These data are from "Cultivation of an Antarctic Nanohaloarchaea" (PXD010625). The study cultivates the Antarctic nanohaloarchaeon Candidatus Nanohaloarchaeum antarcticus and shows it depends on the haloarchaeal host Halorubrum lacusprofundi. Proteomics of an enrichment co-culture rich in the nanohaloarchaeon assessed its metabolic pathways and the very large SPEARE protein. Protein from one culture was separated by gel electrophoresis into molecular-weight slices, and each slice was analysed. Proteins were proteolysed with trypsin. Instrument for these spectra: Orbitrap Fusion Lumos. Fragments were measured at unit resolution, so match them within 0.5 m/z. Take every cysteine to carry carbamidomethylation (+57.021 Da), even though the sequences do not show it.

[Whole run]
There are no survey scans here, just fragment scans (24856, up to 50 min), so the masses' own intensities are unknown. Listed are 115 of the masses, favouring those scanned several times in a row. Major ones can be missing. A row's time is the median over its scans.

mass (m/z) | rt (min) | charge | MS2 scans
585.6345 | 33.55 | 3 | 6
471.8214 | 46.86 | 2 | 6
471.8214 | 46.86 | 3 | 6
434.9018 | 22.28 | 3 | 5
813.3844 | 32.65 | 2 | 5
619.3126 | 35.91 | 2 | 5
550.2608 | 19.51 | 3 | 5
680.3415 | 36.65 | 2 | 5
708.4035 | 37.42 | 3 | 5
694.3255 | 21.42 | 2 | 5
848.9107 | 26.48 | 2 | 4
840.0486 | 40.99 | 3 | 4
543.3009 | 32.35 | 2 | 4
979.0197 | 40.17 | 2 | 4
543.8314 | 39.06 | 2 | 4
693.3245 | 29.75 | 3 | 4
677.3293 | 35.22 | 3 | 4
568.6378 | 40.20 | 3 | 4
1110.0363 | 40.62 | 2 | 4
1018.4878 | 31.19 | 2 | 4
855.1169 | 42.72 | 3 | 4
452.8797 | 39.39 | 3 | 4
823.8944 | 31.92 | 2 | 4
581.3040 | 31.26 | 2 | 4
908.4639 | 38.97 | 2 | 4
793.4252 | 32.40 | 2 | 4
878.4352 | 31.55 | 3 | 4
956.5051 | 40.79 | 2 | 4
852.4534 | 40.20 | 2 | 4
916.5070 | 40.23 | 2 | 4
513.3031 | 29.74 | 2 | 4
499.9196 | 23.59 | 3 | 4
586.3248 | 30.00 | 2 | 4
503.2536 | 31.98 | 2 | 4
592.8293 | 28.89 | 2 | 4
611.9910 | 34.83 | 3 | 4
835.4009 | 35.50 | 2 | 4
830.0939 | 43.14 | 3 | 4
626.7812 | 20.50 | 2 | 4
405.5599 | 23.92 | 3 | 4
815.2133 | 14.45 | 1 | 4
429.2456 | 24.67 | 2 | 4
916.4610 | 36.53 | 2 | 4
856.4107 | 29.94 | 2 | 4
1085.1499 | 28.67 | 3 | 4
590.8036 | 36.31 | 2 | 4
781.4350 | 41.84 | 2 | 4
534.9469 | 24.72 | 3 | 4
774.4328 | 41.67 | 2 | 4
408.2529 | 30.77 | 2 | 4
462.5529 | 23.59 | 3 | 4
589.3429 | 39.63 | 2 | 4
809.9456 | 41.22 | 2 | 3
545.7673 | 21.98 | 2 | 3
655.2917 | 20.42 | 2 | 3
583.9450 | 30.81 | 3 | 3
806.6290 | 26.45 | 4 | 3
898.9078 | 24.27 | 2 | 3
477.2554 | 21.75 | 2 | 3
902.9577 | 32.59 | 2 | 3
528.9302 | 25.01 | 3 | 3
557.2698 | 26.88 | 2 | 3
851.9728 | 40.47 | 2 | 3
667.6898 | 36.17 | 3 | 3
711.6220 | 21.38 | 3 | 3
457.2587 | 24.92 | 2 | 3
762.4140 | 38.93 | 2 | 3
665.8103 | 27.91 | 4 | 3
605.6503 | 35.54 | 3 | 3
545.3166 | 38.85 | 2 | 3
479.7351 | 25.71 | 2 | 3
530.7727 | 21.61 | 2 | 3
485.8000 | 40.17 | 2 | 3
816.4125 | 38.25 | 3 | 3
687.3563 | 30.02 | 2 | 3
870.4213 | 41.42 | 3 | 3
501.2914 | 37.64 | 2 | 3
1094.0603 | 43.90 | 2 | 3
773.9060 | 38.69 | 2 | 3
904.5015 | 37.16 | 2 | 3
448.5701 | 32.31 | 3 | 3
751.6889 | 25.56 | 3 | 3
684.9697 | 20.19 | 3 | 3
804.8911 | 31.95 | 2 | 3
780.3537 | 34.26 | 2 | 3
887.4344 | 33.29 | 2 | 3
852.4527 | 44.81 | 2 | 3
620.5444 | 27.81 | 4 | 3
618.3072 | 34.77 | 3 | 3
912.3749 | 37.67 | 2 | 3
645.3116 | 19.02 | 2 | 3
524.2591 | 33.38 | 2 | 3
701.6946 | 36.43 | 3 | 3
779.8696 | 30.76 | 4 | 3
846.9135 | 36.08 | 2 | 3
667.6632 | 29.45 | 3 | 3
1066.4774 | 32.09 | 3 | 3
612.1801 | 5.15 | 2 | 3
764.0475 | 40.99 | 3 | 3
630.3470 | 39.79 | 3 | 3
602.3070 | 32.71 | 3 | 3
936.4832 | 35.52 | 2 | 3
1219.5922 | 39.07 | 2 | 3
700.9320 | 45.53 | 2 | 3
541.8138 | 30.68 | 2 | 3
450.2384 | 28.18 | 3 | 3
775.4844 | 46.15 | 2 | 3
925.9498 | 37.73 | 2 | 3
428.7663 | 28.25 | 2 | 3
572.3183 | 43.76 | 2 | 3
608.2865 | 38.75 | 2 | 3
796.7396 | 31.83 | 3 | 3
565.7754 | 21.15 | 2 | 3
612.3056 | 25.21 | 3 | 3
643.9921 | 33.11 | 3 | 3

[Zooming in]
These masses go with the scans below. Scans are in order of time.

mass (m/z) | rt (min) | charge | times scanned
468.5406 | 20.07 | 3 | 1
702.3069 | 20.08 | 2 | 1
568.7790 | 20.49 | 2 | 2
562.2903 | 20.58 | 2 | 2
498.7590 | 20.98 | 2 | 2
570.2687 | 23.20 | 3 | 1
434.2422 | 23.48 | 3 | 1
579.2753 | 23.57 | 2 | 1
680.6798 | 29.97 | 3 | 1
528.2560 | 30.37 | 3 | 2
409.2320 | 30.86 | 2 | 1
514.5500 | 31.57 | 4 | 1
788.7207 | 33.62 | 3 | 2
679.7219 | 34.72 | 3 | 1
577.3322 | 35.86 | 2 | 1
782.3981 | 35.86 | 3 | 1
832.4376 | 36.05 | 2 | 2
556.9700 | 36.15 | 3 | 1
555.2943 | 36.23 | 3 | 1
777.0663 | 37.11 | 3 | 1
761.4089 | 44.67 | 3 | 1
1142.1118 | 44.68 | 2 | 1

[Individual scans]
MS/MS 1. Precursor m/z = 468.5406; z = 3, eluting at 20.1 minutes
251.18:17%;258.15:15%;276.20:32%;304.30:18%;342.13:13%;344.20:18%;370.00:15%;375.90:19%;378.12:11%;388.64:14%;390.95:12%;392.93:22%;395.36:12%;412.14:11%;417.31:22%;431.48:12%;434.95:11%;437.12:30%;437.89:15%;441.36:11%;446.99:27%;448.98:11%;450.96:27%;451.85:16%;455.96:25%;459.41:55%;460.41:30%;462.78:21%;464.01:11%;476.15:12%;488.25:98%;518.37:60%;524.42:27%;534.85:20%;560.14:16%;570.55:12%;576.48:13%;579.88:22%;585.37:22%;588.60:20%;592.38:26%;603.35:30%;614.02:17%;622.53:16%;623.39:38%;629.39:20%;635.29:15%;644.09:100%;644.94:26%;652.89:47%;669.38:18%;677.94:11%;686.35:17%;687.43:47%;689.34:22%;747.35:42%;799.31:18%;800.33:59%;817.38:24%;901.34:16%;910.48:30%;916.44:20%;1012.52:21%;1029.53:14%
Proposed sequence: VQEHYGSDPDEK 0.99
Peak assignments:
| m/z | ion |
|---|---|
| 258.15 | y2-H2O |
| 276.20 | y2 |
| 455.96 | y8(2+) |
| 462.78 | precursor-H2O(3+) |
| 488.25 | y4 |
| 524.42 | y9(2+) |
| 603.35 | y5 |
| 629.39 | b11(2+) |
| 652.89 | y11(2+) |
| 747.35 | y7 |
| 910.48 | y8 |
| 916.44 | b8 |

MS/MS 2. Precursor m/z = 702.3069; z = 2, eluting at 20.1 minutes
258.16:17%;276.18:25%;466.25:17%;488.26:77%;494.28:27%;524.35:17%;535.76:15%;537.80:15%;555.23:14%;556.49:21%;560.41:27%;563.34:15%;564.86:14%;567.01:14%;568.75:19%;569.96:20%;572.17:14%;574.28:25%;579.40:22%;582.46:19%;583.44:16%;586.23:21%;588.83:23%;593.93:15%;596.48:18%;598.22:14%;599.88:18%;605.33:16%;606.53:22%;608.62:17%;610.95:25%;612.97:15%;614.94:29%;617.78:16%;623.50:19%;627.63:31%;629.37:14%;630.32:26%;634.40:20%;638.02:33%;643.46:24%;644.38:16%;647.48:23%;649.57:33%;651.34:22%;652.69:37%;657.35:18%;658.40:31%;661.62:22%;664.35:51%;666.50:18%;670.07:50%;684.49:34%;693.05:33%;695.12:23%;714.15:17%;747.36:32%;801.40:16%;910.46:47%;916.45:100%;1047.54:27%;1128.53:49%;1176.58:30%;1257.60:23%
The same neutral mass as scan 1, at another charge and at about the same time. Shared peaks include scan 1's b8, y2, y4, y7, y8, y9(2+) and y11(2+).
Proposed sequence: VQEHYGSDPDEK 0.99
Peak assignments:
| m/z | ion |
|---|---|
| 276.18 | y2 |
| 466.25 | a4 |
| 488.26 | y4 |
| 494.28 | b4 |
| 524.35 | y9(2+) |
| 588.83 | y10(2+) |
| 629.37 | a5 |
| 652.69 | y11(2+) |
| 657.35 | b5 |
| 693.05 | precursor-H2O(2+) |
| 747.36 | y7 |
| 801.40 | b7 |
| 910.46 | y8 |
| 916.45 | b8 |
| 1047.54 | y9 |
| 1128.53 | b10 |
| 1176.58 | y10 |
| 1257.60 | b11 |

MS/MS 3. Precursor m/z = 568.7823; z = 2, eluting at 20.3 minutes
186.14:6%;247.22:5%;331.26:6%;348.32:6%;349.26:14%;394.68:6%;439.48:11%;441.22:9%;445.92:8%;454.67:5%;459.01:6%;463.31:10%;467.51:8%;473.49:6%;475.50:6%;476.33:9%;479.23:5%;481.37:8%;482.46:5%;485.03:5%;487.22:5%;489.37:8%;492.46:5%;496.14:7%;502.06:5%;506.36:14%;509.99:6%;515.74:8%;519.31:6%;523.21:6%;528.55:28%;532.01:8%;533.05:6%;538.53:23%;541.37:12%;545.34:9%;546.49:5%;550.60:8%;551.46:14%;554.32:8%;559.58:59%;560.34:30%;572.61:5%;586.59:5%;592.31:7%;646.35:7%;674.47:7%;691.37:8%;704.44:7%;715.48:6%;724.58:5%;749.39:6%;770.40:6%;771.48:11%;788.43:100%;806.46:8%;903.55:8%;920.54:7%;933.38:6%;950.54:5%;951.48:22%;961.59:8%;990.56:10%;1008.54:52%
Proposed sequence: KGYPVEDNSK 0.99
Peak assignments:
| m/z | ion |
|---|---|
| 186.14 | b2 |
| 348.32 | y3 |
| 349.26 | b3 |
| 463.31 | y4 |
| 467.51 | y8-H2O(2+) |
| 476.33 | y8(2+) |
| 545.34 | b5 |
| 559.58 | precursor-H2O(2+) |
| 592.31 | y5 |
| 674.47 | b6 |
| 691.37 | y6 |
| 770.40 | y7-H2O |
| 771.48 | b7-H2O or y7-NH3 |
| 788.43 | y7 |
| 903.55 | b8 |
| 951.48 | y8 |
| 990.56 | b9 |
| 1008.54 | y9 |

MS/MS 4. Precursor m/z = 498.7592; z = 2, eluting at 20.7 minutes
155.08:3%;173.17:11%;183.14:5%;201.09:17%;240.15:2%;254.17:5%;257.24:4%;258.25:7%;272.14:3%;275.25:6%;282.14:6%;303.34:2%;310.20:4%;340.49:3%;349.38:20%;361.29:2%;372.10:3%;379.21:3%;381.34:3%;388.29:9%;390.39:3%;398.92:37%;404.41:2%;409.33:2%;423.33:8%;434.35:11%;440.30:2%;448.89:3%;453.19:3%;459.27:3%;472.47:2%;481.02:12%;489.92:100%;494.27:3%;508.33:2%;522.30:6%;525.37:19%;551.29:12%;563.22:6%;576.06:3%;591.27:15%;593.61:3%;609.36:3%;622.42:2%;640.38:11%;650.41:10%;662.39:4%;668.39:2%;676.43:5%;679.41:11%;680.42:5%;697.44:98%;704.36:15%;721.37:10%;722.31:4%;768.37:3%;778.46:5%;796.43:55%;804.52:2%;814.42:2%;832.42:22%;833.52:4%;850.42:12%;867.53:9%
Proposed sequence: EAVGDHLQK 0.99
Peak assignments:
| m/z | ion |
|---|---|
| 173.17 | a2 |
| 183.14 | b2-H2O |
| 201.09 | b2 |
| 257.24 | y2-H2O |
| 258.25 | y2-NH3 |
| 272.14 | a3 |
| 275.25 | y2 |
| 282.14 | b3-H2O |
| 349.38 | y6(2+) |
| 388.29 | y3 |
| 398.92 | y7(2+) |
| 434.35 | y8(2+) |
| 489.92 | precursor-H2O(2+) |
| 508.33 | y4-NH3 |
| 525.37 | y4 |
| 591.27 | b6-H2O |
| 609.36 | b6 |
| 622.42 | y5-H2O |
| 640.38 | y5 |
| 679.41 | y6-H2O |
| 697.44 | y6 |
| 704.36 | b7-H2O |
| 778.46 | y7-H2O |
| 796.43 | y7 |
| 832.42 | b8-H2O |
| 850.42 | b8 |
| 867.53 | y8 |

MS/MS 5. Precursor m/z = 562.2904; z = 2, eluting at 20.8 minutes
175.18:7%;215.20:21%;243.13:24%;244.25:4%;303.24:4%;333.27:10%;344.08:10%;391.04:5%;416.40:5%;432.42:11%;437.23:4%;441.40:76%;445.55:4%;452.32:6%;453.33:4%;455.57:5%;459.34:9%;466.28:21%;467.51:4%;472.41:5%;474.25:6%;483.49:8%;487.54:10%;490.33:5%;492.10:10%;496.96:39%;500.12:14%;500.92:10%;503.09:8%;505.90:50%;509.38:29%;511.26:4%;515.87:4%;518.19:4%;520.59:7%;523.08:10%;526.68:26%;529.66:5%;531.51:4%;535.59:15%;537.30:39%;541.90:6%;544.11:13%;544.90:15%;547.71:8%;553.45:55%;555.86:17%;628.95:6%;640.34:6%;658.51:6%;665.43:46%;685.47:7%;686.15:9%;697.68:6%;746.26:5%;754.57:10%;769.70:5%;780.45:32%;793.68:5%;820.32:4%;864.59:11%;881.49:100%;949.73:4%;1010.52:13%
Proposed sequence: LETDKAYQR 0.99
Peak assignments:
| m/z | ion |
|---|---|
| 175.18 | y1 |
| 215.20 | a2 |
| 243.13 | b2 |
| 303.24 | y2 |
| 333.27 | y5(2+) |
| 344.08 | b3 |
| 432.42 | y7-H2O(2+) |
| 441.40 | y7(2+) |
| 459.34 | b4 |
| 466.28 | y3 |
| 496.96 | y8-H2O(2+) |
| 505.90 | y8(2+) |
| 537.30 | y4 |
| 553.45 | precursor-H2O(2+) |
| 640.34 | b6-H2O |
| 658.51 | b6 |
| 665.43 | y5 |
| 780.45 | y6 |
| 881.49 | y7 |
| 1010.52 | y8 |

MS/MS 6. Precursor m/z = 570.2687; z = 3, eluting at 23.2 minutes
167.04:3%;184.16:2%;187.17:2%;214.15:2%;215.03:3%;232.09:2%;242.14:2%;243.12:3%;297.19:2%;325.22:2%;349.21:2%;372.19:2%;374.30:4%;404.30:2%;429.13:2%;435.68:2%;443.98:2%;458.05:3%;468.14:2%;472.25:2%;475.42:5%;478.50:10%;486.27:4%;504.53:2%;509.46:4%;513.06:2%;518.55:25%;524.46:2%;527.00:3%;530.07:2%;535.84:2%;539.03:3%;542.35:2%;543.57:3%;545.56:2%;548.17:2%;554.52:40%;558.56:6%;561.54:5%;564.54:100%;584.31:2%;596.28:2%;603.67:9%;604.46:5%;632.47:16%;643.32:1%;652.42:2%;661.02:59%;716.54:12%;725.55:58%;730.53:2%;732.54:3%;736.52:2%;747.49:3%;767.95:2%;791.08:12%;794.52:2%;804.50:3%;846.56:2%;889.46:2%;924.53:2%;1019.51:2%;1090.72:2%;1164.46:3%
Proposed sequence: QMEGGVASSDRIESSR 0.99
Peak assignments:
| m/z | ion |
|---|---|
| 243.12 | b2-NH3 |
| 374.30 | y6(2+) |
| 475.42 | y8(2+) |
| 478.50 | y4 or y14-NH3(3+) |
| 486.27 | b5-NH3 |
| 518.55 | y9(2+) |
| 554.52 | y10(2+) |
| 564.54 | precursor-H2O(3+) |
| 603.67 | y11(2+) |
| 632.47 | y12(2+) |
| 661.02 | y13(2+) |
| 716.54 | y14-H2O(2+) |
| 725.55 | y14(2+) |
| 747.49 | y6 |
| 791.08 | y15(2+) |

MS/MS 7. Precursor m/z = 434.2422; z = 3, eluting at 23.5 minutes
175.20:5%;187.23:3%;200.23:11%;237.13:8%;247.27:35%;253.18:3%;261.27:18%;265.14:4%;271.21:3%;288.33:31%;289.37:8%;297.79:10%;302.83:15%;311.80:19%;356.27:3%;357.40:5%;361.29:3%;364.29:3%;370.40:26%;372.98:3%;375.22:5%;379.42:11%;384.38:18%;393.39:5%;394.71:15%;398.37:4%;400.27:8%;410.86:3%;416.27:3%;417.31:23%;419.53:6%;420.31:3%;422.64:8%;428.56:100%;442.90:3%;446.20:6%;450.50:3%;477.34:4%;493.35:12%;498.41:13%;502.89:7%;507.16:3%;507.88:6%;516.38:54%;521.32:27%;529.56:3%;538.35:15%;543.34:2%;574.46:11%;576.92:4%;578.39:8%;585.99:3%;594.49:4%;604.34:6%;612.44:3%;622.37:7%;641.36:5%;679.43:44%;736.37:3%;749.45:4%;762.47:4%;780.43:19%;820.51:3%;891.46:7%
Proposed sequence: IRGGHTYVEIR 0.99
Peak assignments:
| m/z | ion |
|---|---|
| 175.20 | y1 |
| 253.18 | b2-NH3 |
| 261.27 | b5(2+) |
| 271.21 | y2-NH3 |
| 288.33 | y2 |
| 302.83 | b6-H2O(2+) |
| 311.80 | b6(2+) |
| 384.38 | b4 or b7-H2O(2+) |
| 393.39 | b7(2+) |
| 400.27 | y3-NH3 |
| 417.31 | y3 |
| 428.56 | precursor-H2O(3+) |
| 442.90 | b8(2+) |
| 498.41 | y4-H2O or b9-H2O(2+) |
| 516.38 | y4 |
| 521.32 | b5 |
| 622.37 | b6 |
| 679.43 | y5 |
| 780.43 | y6 |

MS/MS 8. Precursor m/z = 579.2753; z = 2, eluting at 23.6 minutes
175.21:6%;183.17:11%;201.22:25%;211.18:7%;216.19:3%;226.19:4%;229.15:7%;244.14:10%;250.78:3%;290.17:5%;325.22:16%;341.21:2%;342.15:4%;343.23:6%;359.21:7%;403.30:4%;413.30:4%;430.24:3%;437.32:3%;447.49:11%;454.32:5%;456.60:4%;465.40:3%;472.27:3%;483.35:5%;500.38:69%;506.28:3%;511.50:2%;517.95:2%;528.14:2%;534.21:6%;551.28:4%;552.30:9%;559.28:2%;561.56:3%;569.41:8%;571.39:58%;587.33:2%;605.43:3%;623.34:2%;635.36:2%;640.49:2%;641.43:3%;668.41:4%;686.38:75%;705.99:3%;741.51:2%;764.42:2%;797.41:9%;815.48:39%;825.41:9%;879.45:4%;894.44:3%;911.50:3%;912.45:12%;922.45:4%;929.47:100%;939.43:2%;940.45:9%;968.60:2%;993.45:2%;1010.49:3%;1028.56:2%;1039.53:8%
Proposed sequence: EVNEDAPIDR 0.99
Peak assignments:
| m/z | ion |
|---|---|
| 175.21 | y1 |
| 201.22 | a2 |
| 211.18 | b2-H2O |
| 229.15 | b2 |
| 290.17 | y2 |
| 325.22 | b3-H2O |
| 343.23 | b3 |
| 403.30 | y3 |
| 454.32 | b4-H2O |
| 465.40 | y8(2+) |
| 472.27 | b4 |
| 483.35 | y4-NH3 |
| 500.38 | y4 |
| 559.28 | a5 |
| 569.41 | b5-H2O |
| 571.39 | y5 |
| 587.33 | b5 |
| 668.41 | y6-H2O |
| 686.38 | y6 |
| 797.41 | y7-H2O |
| 815.48 | y7 |
| 911.50 | y8-H2O |
| 912.45 | y8-NH3 |
| 929.47 | y8 |
| 1010.49 | y9-H2O |
| 1028.56 | y9 |

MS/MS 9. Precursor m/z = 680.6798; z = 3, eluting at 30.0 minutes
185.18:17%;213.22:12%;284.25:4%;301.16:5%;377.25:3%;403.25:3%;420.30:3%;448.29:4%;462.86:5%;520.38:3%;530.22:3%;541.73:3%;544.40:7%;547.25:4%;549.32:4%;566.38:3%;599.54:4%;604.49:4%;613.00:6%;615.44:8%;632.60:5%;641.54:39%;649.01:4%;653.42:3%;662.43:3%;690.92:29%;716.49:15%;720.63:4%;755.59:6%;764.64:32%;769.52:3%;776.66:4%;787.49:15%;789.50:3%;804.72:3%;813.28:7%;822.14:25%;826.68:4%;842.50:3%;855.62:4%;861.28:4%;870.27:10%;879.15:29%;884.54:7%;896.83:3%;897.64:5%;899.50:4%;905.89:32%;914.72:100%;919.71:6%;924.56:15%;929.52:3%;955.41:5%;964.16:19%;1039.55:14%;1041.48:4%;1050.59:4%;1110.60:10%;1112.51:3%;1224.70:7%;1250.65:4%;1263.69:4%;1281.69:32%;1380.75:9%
Proposed sequence: IVANDFVGNADHATAGAGALR 0.99
Peak assignments:
| m/z | ion |
|---|---|
| 185.18 | a2 |
| 213.22 | b2 |
| 284.25 | b3 |
| 462.86 | y10(2+) |
| 520.38 | y11(2+) |
| 544.40 | y6 |
| 613.00 | y13(2+) |
| 615.44 | y7 |
| 641.54 | y14(2+) |
| 690.92 | y15(2+) |
| 716.49 | y8 |
| 764.64 | y16(2+) |
| 769.52 | y9-H2O |
| 787.49 | y9 |
| 822.14 | y17(2+) |
| 870.27 | y18-H2O(2+) or y18-NH3(2+) |
| 879.15 | y18(2+) |
| 905.89 | y19-H2O(2+) or y19-NH3(2+) |
| 914.72 | y19(2+) |
| 924.56 | y10 |
| 964.16 | y20(2+) |
| 1039.55 | y11 |
| 1110.60 | y12 |
| 1224.70 | y13 |
| 1263.69 | y14-H2O |
| 1281.69 | y14 |
| 1380.75 | y15 |

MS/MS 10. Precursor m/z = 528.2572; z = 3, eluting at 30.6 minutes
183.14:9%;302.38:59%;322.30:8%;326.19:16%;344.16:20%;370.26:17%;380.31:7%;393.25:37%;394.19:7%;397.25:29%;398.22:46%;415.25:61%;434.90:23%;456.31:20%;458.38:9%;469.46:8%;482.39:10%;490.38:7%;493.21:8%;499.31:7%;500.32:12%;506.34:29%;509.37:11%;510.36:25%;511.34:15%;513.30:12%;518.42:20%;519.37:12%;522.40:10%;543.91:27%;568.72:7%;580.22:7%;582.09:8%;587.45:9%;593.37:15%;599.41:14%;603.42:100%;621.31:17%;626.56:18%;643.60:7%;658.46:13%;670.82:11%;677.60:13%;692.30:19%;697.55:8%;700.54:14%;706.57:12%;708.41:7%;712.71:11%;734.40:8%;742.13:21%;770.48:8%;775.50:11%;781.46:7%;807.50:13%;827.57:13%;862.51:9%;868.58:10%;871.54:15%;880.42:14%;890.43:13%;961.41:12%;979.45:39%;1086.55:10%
Proposed sequence: VKDDYADGDPLAFR as its M+1 isotope 0.99
Peak assignments:
| m/z | ion |
|---|---|
| 302.38 | y5(2+) |
| 322.30 | y2 |
| 326.19 | b3-NH3 |
| 393.25 | y3 |
| 394.19 | y3 13C |
| 458.38 | b4 |
| 490.38 | b9(2+) |
| 506.34 | y4 |
| 603.42 | y5 |
| 621.31 | b5 |
| 692.30 | b6 |
| 742.13 | y13(2+) |
| 775.50 | y7 |
| 807.50 | b7 |
| 890.43 | y8 |
| 961.41 | y9 or b9-H2O |
| 979.45 | b9 |

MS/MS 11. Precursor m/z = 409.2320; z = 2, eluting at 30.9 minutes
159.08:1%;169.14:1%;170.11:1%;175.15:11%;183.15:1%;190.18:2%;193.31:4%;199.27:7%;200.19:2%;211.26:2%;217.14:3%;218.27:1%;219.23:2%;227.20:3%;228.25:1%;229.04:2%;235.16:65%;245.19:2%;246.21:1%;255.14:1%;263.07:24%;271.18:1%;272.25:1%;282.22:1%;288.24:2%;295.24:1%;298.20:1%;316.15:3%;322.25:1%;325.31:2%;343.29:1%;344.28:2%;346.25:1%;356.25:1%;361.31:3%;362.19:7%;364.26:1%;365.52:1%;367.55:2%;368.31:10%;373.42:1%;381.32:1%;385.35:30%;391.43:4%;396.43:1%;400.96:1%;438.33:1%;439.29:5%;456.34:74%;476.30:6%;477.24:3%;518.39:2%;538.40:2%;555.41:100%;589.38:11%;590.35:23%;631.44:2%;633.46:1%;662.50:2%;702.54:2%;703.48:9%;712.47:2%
Proposed sequence: DFVAPLR 0.99
Peak assignments:
| m/z | ion |
|---|---|
| 175.15 | y1 |
| 235.16 | a2 |
| 263.07 | b2 |
| 362.19 | b3 |
| 368.31 | y3-NH3 |
| 385.35 | y3 |
| 439.29 | y4-NH3 |
| 456.34 | y4 |
| 555.41 | y5 |
| 702.54 | y6 |

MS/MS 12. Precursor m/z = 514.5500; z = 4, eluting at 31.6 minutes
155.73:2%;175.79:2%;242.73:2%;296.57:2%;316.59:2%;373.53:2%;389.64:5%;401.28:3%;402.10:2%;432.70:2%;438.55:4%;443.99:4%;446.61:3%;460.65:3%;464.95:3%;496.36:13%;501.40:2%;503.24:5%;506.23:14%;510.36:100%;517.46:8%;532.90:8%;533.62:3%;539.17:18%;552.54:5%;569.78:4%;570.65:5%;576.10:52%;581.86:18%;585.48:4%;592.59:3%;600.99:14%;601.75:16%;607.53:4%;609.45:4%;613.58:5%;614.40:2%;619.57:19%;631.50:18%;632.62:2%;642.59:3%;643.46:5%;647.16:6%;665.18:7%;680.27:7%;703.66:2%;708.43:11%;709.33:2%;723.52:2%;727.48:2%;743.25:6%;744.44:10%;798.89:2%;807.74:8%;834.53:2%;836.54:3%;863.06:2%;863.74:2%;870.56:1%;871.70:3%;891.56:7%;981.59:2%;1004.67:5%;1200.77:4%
Proposed sequence: QALREGVKPALFINKVDR as its M+1 isotope 0.35 / QALREGVKPALFIN(deam)KVDR 0.05 / Q(deam)ALREGVKPALFINKVDR 0.05 / something unlisted 0.55
The 1 Da shift has two readings: isotope or deamidation.
Peak assignments under the best match:
| m/z | ion |
|---|---|
| 517.46 | y4 |
| 631.50 | y5 |
| 632.62 | y5 13C |
| 744.44 | y6 |
| 871.70 | y15(2+) |
| 891.56 | y7 |
| 1004.67 | y8 |

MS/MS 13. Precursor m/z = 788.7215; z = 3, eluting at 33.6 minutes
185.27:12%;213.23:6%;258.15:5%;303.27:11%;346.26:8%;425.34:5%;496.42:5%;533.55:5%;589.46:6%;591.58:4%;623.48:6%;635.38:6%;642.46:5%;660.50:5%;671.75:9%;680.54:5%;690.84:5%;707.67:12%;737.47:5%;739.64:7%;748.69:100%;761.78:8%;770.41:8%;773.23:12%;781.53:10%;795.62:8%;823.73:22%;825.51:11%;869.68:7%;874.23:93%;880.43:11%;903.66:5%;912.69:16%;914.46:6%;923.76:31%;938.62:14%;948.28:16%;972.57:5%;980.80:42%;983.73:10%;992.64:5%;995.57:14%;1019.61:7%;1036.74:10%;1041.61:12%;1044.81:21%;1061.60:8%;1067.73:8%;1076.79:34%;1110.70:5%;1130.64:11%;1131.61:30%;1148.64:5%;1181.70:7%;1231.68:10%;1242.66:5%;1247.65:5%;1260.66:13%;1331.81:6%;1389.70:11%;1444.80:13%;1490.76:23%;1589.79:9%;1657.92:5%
Proposed sequence: LVADAASFVTEQHDVTFGETAR 0.99
Peak assignments:
| m/z | ion |
|---|---|
| 185.27 | a2 |
| 213.23 | b2 |
| 680.54 | y6 |
| 781.53 | y7 |
| 795.62 | y14(2+) |
| 880.43 | y8 |
| 903.66 | y16-H2O(2+) |
| 912.69 | y16(2+) |
| 948.28 | y17(2+) |
| 983.73 | y18(2+) |
| 995.57 | y9 |
| 1067.73 | y20-H2O(2+) |
| 1076.79 | y20(2+) |
| 1242.66 | y11-H2O |
| 1260.66 | y11 |
| 1389.70 | y12 |
| 1490.76 | y13 |
| 1589.79 | y14 |

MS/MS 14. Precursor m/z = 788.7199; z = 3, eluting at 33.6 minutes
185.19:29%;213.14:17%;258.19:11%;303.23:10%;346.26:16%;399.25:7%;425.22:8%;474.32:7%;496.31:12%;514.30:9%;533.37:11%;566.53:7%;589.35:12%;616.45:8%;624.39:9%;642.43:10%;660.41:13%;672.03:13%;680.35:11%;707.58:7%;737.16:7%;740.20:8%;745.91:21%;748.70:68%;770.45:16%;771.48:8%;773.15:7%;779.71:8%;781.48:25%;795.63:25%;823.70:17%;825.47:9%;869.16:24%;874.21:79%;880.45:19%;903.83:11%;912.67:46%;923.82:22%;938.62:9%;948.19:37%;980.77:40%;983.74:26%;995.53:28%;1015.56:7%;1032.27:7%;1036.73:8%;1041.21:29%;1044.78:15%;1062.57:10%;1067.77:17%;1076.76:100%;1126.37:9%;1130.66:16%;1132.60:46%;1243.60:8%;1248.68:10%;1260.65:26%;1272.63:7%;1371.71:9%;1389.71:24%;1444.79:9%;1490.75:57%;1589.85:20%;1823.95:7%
Same precursor as scan 13 and at about the same time. Recurring here: scan 13's y12, y13, y14, y14(2+), y16(2+), y17(2+), y18(2+) and y20(2+).
Proposed sequence: LVADAASFVTEQHDVTFGETAR 0.99
Peak assignments:
| m/z | ion |
|---|---|
| 185.19 | a2 |
| 213.14 | b2 |
| 399.25 | b4 |
| 533.37 | y5 |
| 680.35 | y6 |
| 745.91 | y13(2+) |
| 781.48 | y7 |
| 795.63 | y14(2+) |
| 869.16 | y15(2+) |
| 880.45 | y8 |
| 912.67 | y16(2+) |
| 948.19 | y17(2+) |
| 983.74 | y18(2+) |
| 995.53 | y9 |
| 1032.27 | y19-H2O(2+) |
| 1041.21 | y19(2+) |
| 1067.77 | y20-H2O(2+) |
| 1076.76 | y20(2+) |
| 1126.37 | y21(2+) |
| 1132.60 | y10 |
| 1243.60 | y11-NH3 |
| 1260.65 | y11 |
| 1371.71 | y12-H2O |
| 1389.71 | y12 |
| 1490.75 | y13 |
| 1589.85 | y14 |
| 1823.95 | y16 |

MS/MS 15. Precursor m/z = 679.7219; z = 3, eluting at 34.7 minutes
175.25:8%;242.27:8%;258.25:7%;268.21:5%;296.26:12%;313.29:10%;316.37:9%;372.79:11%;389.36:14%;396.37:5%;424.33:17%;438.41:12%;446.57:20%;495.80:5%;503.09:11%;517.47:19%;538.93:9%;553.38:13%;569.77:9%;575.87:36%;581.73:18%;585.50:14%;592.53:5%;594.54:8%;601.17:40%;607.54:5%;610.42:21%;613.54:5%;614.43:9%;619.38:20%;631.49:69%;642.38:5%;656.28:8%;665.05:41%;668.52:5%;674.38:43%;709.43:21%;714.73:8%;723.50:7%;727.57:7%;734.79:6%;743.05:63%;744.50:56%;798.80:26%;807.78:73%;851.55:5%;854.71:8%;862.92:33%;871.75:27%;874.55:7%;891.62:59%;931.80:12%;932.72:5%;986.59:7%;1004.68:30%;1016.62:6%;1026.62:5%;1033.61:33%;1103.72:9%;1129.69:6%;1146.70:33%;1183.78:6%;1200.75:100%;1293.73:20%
Proposed sequence: (pyro)-QALREGVKPALFINKVDR 0.85 / something unlisted 0.15
Peak assignments:
| m/z | ion |
|---|---|
| 175.25 | y1 |
| 268.21 | a3 |
| 296.26 | b3 |
| 316.37 | y5(2+) |
| 372.79 | y6(2+) |
| 389.36 | y3 |
| 424.33 | a4 or b8-H2O(2+) |
| 446.57 | y7(2+) |
| 503.09 | y8(2+) |
| 517.47 | y4 or b10(2+) |
| 553.38 | a5 |
| 581.73 | y15(3+) |
| 610.42 | a6 |
| 614.43 | y5-NH3 |
| 619.38 | y16(3+) |
| 631.49 | y5 |
| 709.43 | a7 |
| 727.57 | y6-NH3 |
| 744.50 | y6 |
| 871.75 | y15(2+) |
| 891.62 | y7 |
| 986.59 | y8-H2O |
| 1004.68 | y8 |
| 1016.62 | b10-NH3 |
| 1033.61 | b10 |
| 1129.69 | b11-NH3 |
| 1146.70 | b11 |
| 1293.73 | b12 |

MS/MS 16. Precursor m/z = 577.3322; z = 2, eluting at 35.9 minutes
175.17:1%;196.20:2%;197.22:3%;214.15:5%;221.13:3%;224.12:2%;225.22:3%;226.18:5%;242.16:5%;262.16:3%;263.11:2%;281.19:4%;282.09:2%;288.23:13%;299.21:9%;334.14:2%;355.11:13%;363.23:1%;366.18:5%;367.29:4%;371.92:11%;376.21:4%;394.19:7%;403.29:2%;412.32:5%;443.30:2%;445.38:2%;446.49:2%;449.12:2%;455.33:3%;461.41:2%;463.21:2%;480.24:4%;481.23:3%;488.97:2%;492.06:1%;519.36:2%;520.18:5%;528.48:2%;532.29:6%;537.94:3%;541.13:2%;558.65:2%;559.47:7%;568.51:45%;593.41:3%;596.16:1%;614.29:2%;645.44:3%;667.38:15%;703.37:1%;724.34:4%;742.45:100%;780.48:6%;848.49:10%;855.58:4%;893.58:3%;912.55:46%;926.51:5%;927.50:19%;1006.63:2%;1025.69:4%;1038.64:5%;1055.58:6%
Proposed sequence: unassigned

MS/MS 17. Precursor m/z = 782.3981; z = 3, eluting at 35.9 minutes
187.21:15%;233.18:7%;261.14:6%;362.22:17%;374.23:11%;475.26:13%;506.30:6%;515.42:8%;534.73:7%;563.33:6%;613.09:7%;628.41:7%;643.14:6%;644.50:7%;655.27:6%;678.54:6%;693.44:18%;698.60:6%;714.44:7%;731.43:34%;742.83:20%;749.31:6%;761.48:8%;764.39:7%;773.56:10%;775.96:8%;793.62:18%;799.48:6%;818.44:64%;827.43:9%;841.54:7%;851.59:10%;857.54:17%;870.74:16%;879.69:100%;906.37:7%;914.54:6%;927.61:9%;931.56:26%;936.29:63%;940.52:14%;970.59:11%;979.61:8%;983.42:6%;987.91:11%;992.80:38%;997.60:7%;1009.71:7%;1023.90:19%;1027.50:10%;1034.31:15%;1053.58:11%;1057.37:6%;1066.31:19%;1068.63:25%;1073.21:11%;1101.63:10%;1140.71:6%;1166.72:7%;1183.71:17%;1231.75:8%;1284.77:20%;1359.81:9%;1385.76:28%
Proposed sequence: TLM(ox)LLGDTVTTDHISPAGPFSR 0.99
Peak assignments:
| m/z | ion |
|---|---|
| 187.21 | a2 |
| 362.22 | b3 |
| 475.26 | b4 |
| 506.30 | y4 |
| 563.33 | y5 |
| 628.41 | b6-NH3 |
| 643.14 | y12(2+) |
| 693.44 | y13(2+) |
| 714.44 | y7-NH3 |
| 731.43 | y7 |
| 742.83 | y14(2+) or y21-H2O(3+) |
| 764.39 | b14(2+) |
| 793.62 | y15(2+) |
| 818.44 | y8 |
| 879.69 | y17(2+) |
| 914.54 | y9-NH3 |
| 931.56 | y9 |
| 936.29 | y18(2+) |
| 992.80 | y19(2+) |
| 1066.31 | y20(2+) |
| 1068.63 | y10 |
| 1183.71 | y11 |
| 1284.77 | y12 |
| 1385.76 | y13 |

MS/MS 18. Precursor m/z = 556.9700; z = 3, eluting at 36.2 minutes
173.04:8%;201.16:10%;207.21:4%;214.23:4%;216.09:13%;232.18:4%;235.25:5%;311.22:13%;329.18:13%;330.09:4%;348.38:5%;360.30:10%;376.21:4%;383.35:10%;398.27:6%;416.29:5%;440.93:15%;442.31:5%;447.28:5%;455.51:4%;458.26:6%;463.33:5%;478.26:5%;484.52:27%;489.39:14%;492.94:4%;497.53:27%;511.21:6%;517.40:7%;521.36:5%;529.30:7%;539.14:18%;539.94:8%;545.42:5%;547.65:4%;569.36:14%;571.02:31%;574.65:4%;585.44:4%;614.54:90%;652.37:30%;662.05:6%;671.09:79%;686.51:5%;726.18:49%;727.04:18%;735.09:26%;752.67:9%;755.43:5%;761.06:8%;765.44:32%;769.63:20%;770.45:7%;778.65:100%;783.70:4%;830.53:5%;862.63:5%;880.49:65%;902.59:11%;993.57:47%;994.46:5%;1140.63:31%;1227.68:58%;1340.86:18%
Proposed sequence: ISQLSFLDLYEKGR 0.99
Peak assignments:
| m/z | ion |
|---|---|
| 201.16 | b2 |
| 214.23 | y2-H2O |
| 232.18 | y2 |
| 311.22 | b3-H2O |
| 329.18 | b3 |
| 360.30 | y3 |
| 383.35 | y6(2+) |
| 440.93 | y7(2+) |
| 442.31 | b4 |
| 489.39 | y4 |
| 497.53 | y8(2+) |
| 529.30 | b5 |
| 571.02 | y9(2+) |
| 614.54 | y10(2+) |
| 652.37 | y5 |
| 662.05 | y11-H2O(2+) |
| 671.09 | y11(2+) |
| 735.09 | y12(2+) |
| 765.44 | y6 |
| 769.63 | y13-H2O(2+) |
| 778.65 | y13(2+) |
| 880.49 | y7 |
| 993.57 | y8 |
| 994.46 | y8 13C |
| 1140.63 | y9 |
| 1227.68 | y10 |
| 1340.86 | y11 |

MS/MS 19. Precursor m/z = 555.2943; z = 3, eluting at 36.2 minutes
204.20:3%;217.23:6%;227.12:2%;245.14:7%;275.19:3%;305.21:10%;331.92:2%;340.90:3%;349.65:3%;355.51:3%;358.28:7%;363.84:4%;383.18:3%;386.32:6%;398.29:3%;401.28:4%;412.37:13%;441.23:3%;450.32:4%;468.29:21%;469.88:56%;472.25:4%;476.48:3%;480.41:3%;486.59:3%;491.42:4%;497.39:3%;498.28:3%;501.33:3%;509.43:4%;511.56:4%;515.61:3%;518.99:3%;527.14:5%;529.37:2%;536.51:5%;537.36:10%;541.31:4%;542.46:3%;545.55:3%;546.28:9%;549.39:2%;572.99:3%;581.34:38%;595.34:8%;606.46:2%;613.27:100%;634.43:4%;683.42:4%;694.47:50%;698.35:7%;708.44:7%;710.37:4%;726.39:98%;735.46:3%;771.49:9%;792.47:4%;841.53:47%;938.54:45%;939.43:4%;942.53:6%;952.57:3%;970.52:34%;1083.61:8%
Proposed sequence: ERDPDLPFILYTGK 0.99
Peak assignments:
| m/z | ion |
|---|---|
| 204.20 | y2 |
| 305.21 | y3 |
| 383.18 | b3-H2O |
| 401.28 | b3 |
| 412.37 | b7(2+) |
| 450.32 | y4-H2O |
| 468.29 | y4 |
| 469.88 | y8(2+) |
| 498.28 | b4 |
| 581.34 | y5 |
| 595.34 | b5-H2O |
| 613.27 | b5 |
| 694.47 | y6 |
| 708.44 | b6-H2O |
| 726.39 | b6 |
| 841.53 | y7 |
| 938.54 | y8 |
| 939.43 | y8 13C |
| 970.52 | b8 |
| 1083.61 | b9 |

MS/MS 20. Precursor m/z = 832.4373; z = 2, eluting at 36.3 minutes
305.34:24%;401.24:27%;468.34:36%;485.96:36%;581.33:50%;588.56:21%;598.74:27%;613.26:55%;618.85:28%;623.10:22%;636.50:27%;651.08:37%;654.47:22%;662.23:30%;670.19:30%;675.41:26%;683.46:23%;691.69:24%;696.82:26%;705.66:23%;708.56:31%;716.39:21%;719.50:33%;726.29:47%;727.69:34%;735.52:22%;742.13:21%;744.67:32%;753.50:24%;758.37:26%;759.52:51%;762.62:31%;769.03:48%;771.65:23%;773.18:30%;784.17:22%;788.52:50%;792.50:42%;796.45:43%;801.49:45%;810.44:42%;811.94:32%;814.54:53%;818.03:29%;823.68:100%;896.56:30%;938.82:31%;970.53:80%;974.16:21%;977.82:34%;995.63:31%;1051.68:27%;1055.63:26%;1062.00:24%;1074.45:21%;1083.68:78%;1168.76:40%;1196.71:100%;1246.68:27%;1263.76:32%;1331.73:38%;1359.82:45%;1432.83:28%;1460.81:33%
Same neutral mass as scan 19, in a different charge state and at about the same time. The peaks in common include that scan's b5, b6, b8, b9, y3, y4, y5 and y8.
Proposed sequence: ERDPDLPFILYTGK 0.99
Peak assignments:
| m/z | ion |
|---|---|
| 305.34 | y3 |
| 401.24 | b3 |
| 468.34 | y4 |
| 485.96 | b8(2+) |
| 581.33 | y5 |
| 613.26 | b5 |
| 726.29 | b6 |
| 823.68 | precursor-H2O(2+) |
| 938.82 | y8 |
| 970.53 | b8 |
| 1051.68 | y9 |
| 1055.63 | a9 |
| 1083.68 | b9 |
| 1196.71 | b10 |
| 1246.68 | y11-NH3 |
| 1263.76 | y11 |
| 1359.82 | b11 |
| 1432.83 | a12 |
| 1460.81 | b12 |

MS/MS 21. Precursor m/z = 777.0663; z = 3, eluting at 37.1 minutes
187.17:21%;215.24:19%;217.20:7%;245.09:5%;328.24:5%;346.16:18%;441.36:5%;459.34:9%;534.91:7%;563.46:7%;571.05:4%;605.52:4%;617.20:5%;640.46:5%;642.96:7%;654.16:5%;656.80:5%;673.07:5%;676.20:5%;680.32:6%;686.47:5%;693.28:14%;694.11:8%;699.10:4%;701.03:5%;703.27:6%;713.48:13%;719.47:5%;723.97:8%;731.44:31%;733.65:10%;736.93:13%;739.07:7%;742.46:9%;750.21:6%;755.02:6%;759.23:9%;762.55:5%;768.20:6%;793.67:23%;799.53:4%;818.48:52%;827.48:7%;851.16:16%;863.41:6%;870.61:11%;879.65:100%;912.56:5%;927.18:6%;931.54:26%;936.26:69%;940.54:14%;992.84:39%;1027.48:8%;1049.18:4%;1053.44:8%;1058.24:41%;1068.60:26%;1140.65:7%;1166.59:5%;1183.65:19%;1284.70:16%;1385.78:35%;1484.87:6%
Compared with scan 17, the neutral mass is about 16.00 Da lighter. The peaks in common include that scan's y12, y12(2+), y13, y13(2+), y15(2+), y17(2+), y18(2+) and y19(2+). Moved by the same mass, divided by the ion's charge: that scan's b3 to 346.16, b4 to 459.34, y20(2+) to 1058.24.
Proposed sequence: TLMLLGDTVTTDHISPAGPFSR 0.99
Peak assignments:
| m/z | ion |
|---|---|
| 187.17 | a2 |
| 215.24 | b2 |
| 328.24 | b3-H2O |
| 346.16 | b3 |
| 441.36 | b4-H2O |
| 459.34 | b4 |
| 534.91 | y10(2+) |
| 563.46 | y5 |
| 642.96 | y12(2+) |
| 693.28 | y13(2+) |
| 713.48 | y7-H2O |
| 731.44 | y7 |
| 793.67 | y15(2+) |
| 818.48 | y8 |
| 827.48 | b8-H2O |
| 851.16 | y16(2+) |
| 870.61 | y17-H2O(2+) |
| 879.65 | y17(2+) |
| 912.56 | b18(2+) |
| 927.18 | y18-H2O(2+) |
| 931.54 | y9 |
| 936.26 | y18(2+) |
| 992.84 | y19(2+) |
| 1049.18 | y20-H2O(2+) |
| 1058.24 | y20(2+) |
| 1068.60 | y10 |
| 1166.59 | y11-NH3 |
| 1183.65 | y11 |
| 1284.70 | y12 |
| 1385.78 | y13 |
| 1484.87 | y14 |

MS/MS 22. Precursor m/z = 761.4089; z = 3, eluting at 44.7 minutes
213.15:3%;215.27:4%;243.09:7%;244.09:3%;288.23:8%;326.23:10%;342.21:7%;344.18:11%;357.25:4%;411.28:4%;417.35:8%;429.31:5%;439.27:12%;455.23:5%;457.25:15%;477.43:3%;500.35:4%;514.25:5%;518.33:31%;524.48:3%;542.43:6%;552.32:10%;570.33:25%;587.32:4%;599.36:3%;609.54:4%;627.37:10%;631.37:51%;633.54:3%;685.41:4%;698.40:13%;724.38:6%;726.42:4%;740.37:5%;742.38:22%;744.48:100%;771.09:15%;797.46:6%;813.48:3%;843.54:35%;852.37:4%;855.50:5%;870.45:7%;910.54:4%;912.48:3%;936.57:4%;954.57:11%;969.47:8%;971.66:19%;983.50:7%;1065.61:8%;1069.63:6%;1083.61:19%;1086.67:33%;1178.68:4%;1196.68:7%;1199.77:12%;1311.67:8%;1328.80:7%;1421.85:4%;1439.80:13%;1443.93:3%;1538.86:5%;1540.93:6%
Proposed sequence: LETILGDPDELDQVIITELR 0.99
Peak assignments:
| m/z | ion |
|---|---|
| 215.27 | a2 |
| 243.09 | b2 |
| 288.23 | y2 |
| 326.23 | b3-H2O |
| 344.18 | b3 |
| 417.35 | y3 |
| 429.31 | a4 |
| 439.27 | b4-H2O |
| 457.25 | b4 |
| 500.35 | y4-H2O |
| 518.33 | y4 |
| 552.32 | b5-H2O |
| 570.33 | b5 |
| 627.37 | b6 |
| 631.37 | y5 |
| 724.38 | b7-H2O |
| 726.42 | y6-H2O |
| 742.38 | b7 |
| 744.48 | y6 |
| 771.09 | y13(2+) |
| 843.54 | y7 |
| 936.57 | b9-H2O |
| 954.57 | b9 or y8-NH3 |
| 971.66 | y8 |
| 1065.61 | b10-H2O |
| 1069.63 | y9-NH3 |
| 1083.61 | b10 |
| 1086.67 | y9 |
| 1178.68 | b11-H2O |
| 1196.68 | b11 |
| 1199.77 | y10 |
| 1311.67 | b12 |
| 1328.80 | y11 |
| 1439.80 | b13 |
| 1443.93 | y12 |
| 1538.86 | b14 |
| 1540.93 | y13 |

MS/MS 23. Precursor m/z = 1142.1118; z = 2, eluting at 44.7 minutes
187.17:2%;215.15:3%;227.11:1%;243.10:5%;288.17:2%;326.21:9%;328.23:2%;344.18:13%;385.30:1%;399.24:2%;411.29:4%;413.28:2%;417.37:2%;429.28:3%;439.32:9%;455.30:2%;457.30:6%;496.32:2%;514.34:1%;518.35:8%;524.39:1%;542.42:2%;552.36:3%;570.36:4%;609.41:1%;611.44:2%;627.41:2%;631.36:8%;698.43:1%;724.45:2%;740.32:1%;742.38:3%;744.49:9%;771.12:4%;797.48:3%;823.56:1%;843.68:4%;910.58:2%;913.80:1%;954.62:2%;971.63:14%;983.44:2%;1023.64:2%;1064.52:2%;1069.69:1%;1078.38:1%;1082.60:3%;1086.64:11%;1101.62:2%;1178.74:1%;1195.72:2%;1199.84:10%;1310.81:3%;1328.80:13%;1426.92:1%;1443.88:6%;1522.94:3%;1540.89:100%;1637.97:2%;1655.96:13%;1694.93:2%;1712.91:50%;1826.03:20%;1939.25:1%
Proposed sequence: LETILGDPDELDQVIITELR as its M+1 isotope 0.99
Peak assignments:
| m/z | ion |
|---|---|
| 215.15 | a2 |
| 243.10 | b2 |
| 288.17 | y2 |
| 326.21 | b3-H2O |
| 344.18 | b3 |
| 417.37 | y3 |
| 429.28 | a4 |
| 439.32 | b4-H2O |
| 457.30 | b4 |
| 518.35 | y4 |
| 542.42 | a5 |
| 552.36 | b5-H2O |
| 570.36 | b5 |
| 609.41 | b6-H2O |
| 627.41 | b6 |
| 631.36 | y5 |
| 724.45 | b7-H2O |
| 742.38 | b7 |
| 744.49 | y6 |
| 771.12 | y13(2+) |
| 843.68 | y7 |
| 971.63 | y8 |
| 1086.64 | y9 |
| 1199.84 | y10 |
| 1310.81 | y11-H2O |
| 1328.80 | y11 |
| 1443.88 | y12 |
| 1522.94 | y13-H2O |
| 1540.89 | y13 |
| 1655.96 | y14 |
| 1694.93 | y15-H2O |
| 1712.91 | y15 |
| 1826.03 | y16 |

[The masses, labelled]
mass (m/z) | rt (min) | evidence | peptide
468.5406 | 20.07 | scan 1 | VQEHYGSDPDEK
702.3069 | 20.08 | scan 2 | VQEHYGSDPDEK
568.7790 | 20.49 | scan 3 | KGYPVEDNSK
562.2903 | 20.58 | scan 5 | LETDKAYQR
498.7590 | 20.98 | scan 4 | EAVGDHLQK
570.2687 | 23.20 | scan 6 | QMEGGVASSDRIESSR
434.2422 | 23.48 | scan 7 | IRGGHTYVEIR
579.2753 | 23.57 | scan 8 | EVNEDAPIDR
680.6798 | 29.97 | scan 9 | IVANDFVGNADHATAGAGALR
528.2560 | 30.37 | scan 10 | VKDDYADGDPLAFR as its M+1 isotope
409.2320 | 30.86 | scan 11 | DFVAPLR
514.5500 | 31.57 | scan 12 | QALREGVKPALFINKVDR as its M+1 isotope (only a guess)
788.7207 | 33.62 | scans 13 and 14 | LVADAASFVTEQHDVTFGETAR
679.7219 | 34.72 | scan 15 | (pyro)-QALREGVKPALFINKVDR
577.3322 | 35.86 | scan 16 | unlabelled
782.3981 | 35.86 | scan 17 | TLM(ox)LLGDTVTTDHISPAGPFSR
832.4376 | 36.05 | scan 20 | ERDPDLPFILYTGK
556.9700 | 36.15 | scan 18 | ISQLSFLDLYEKGR
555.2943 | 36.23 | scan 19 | ERDPDLPFILYTGK
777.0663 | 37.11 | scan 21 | TLMLLGDTVTTDHISPAGPFSR
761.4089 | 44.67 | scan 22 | LETILGDPDELDQVIITELR
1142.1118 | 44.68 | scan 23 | LETILGDPDELDQVIITELR as its M+1 isotope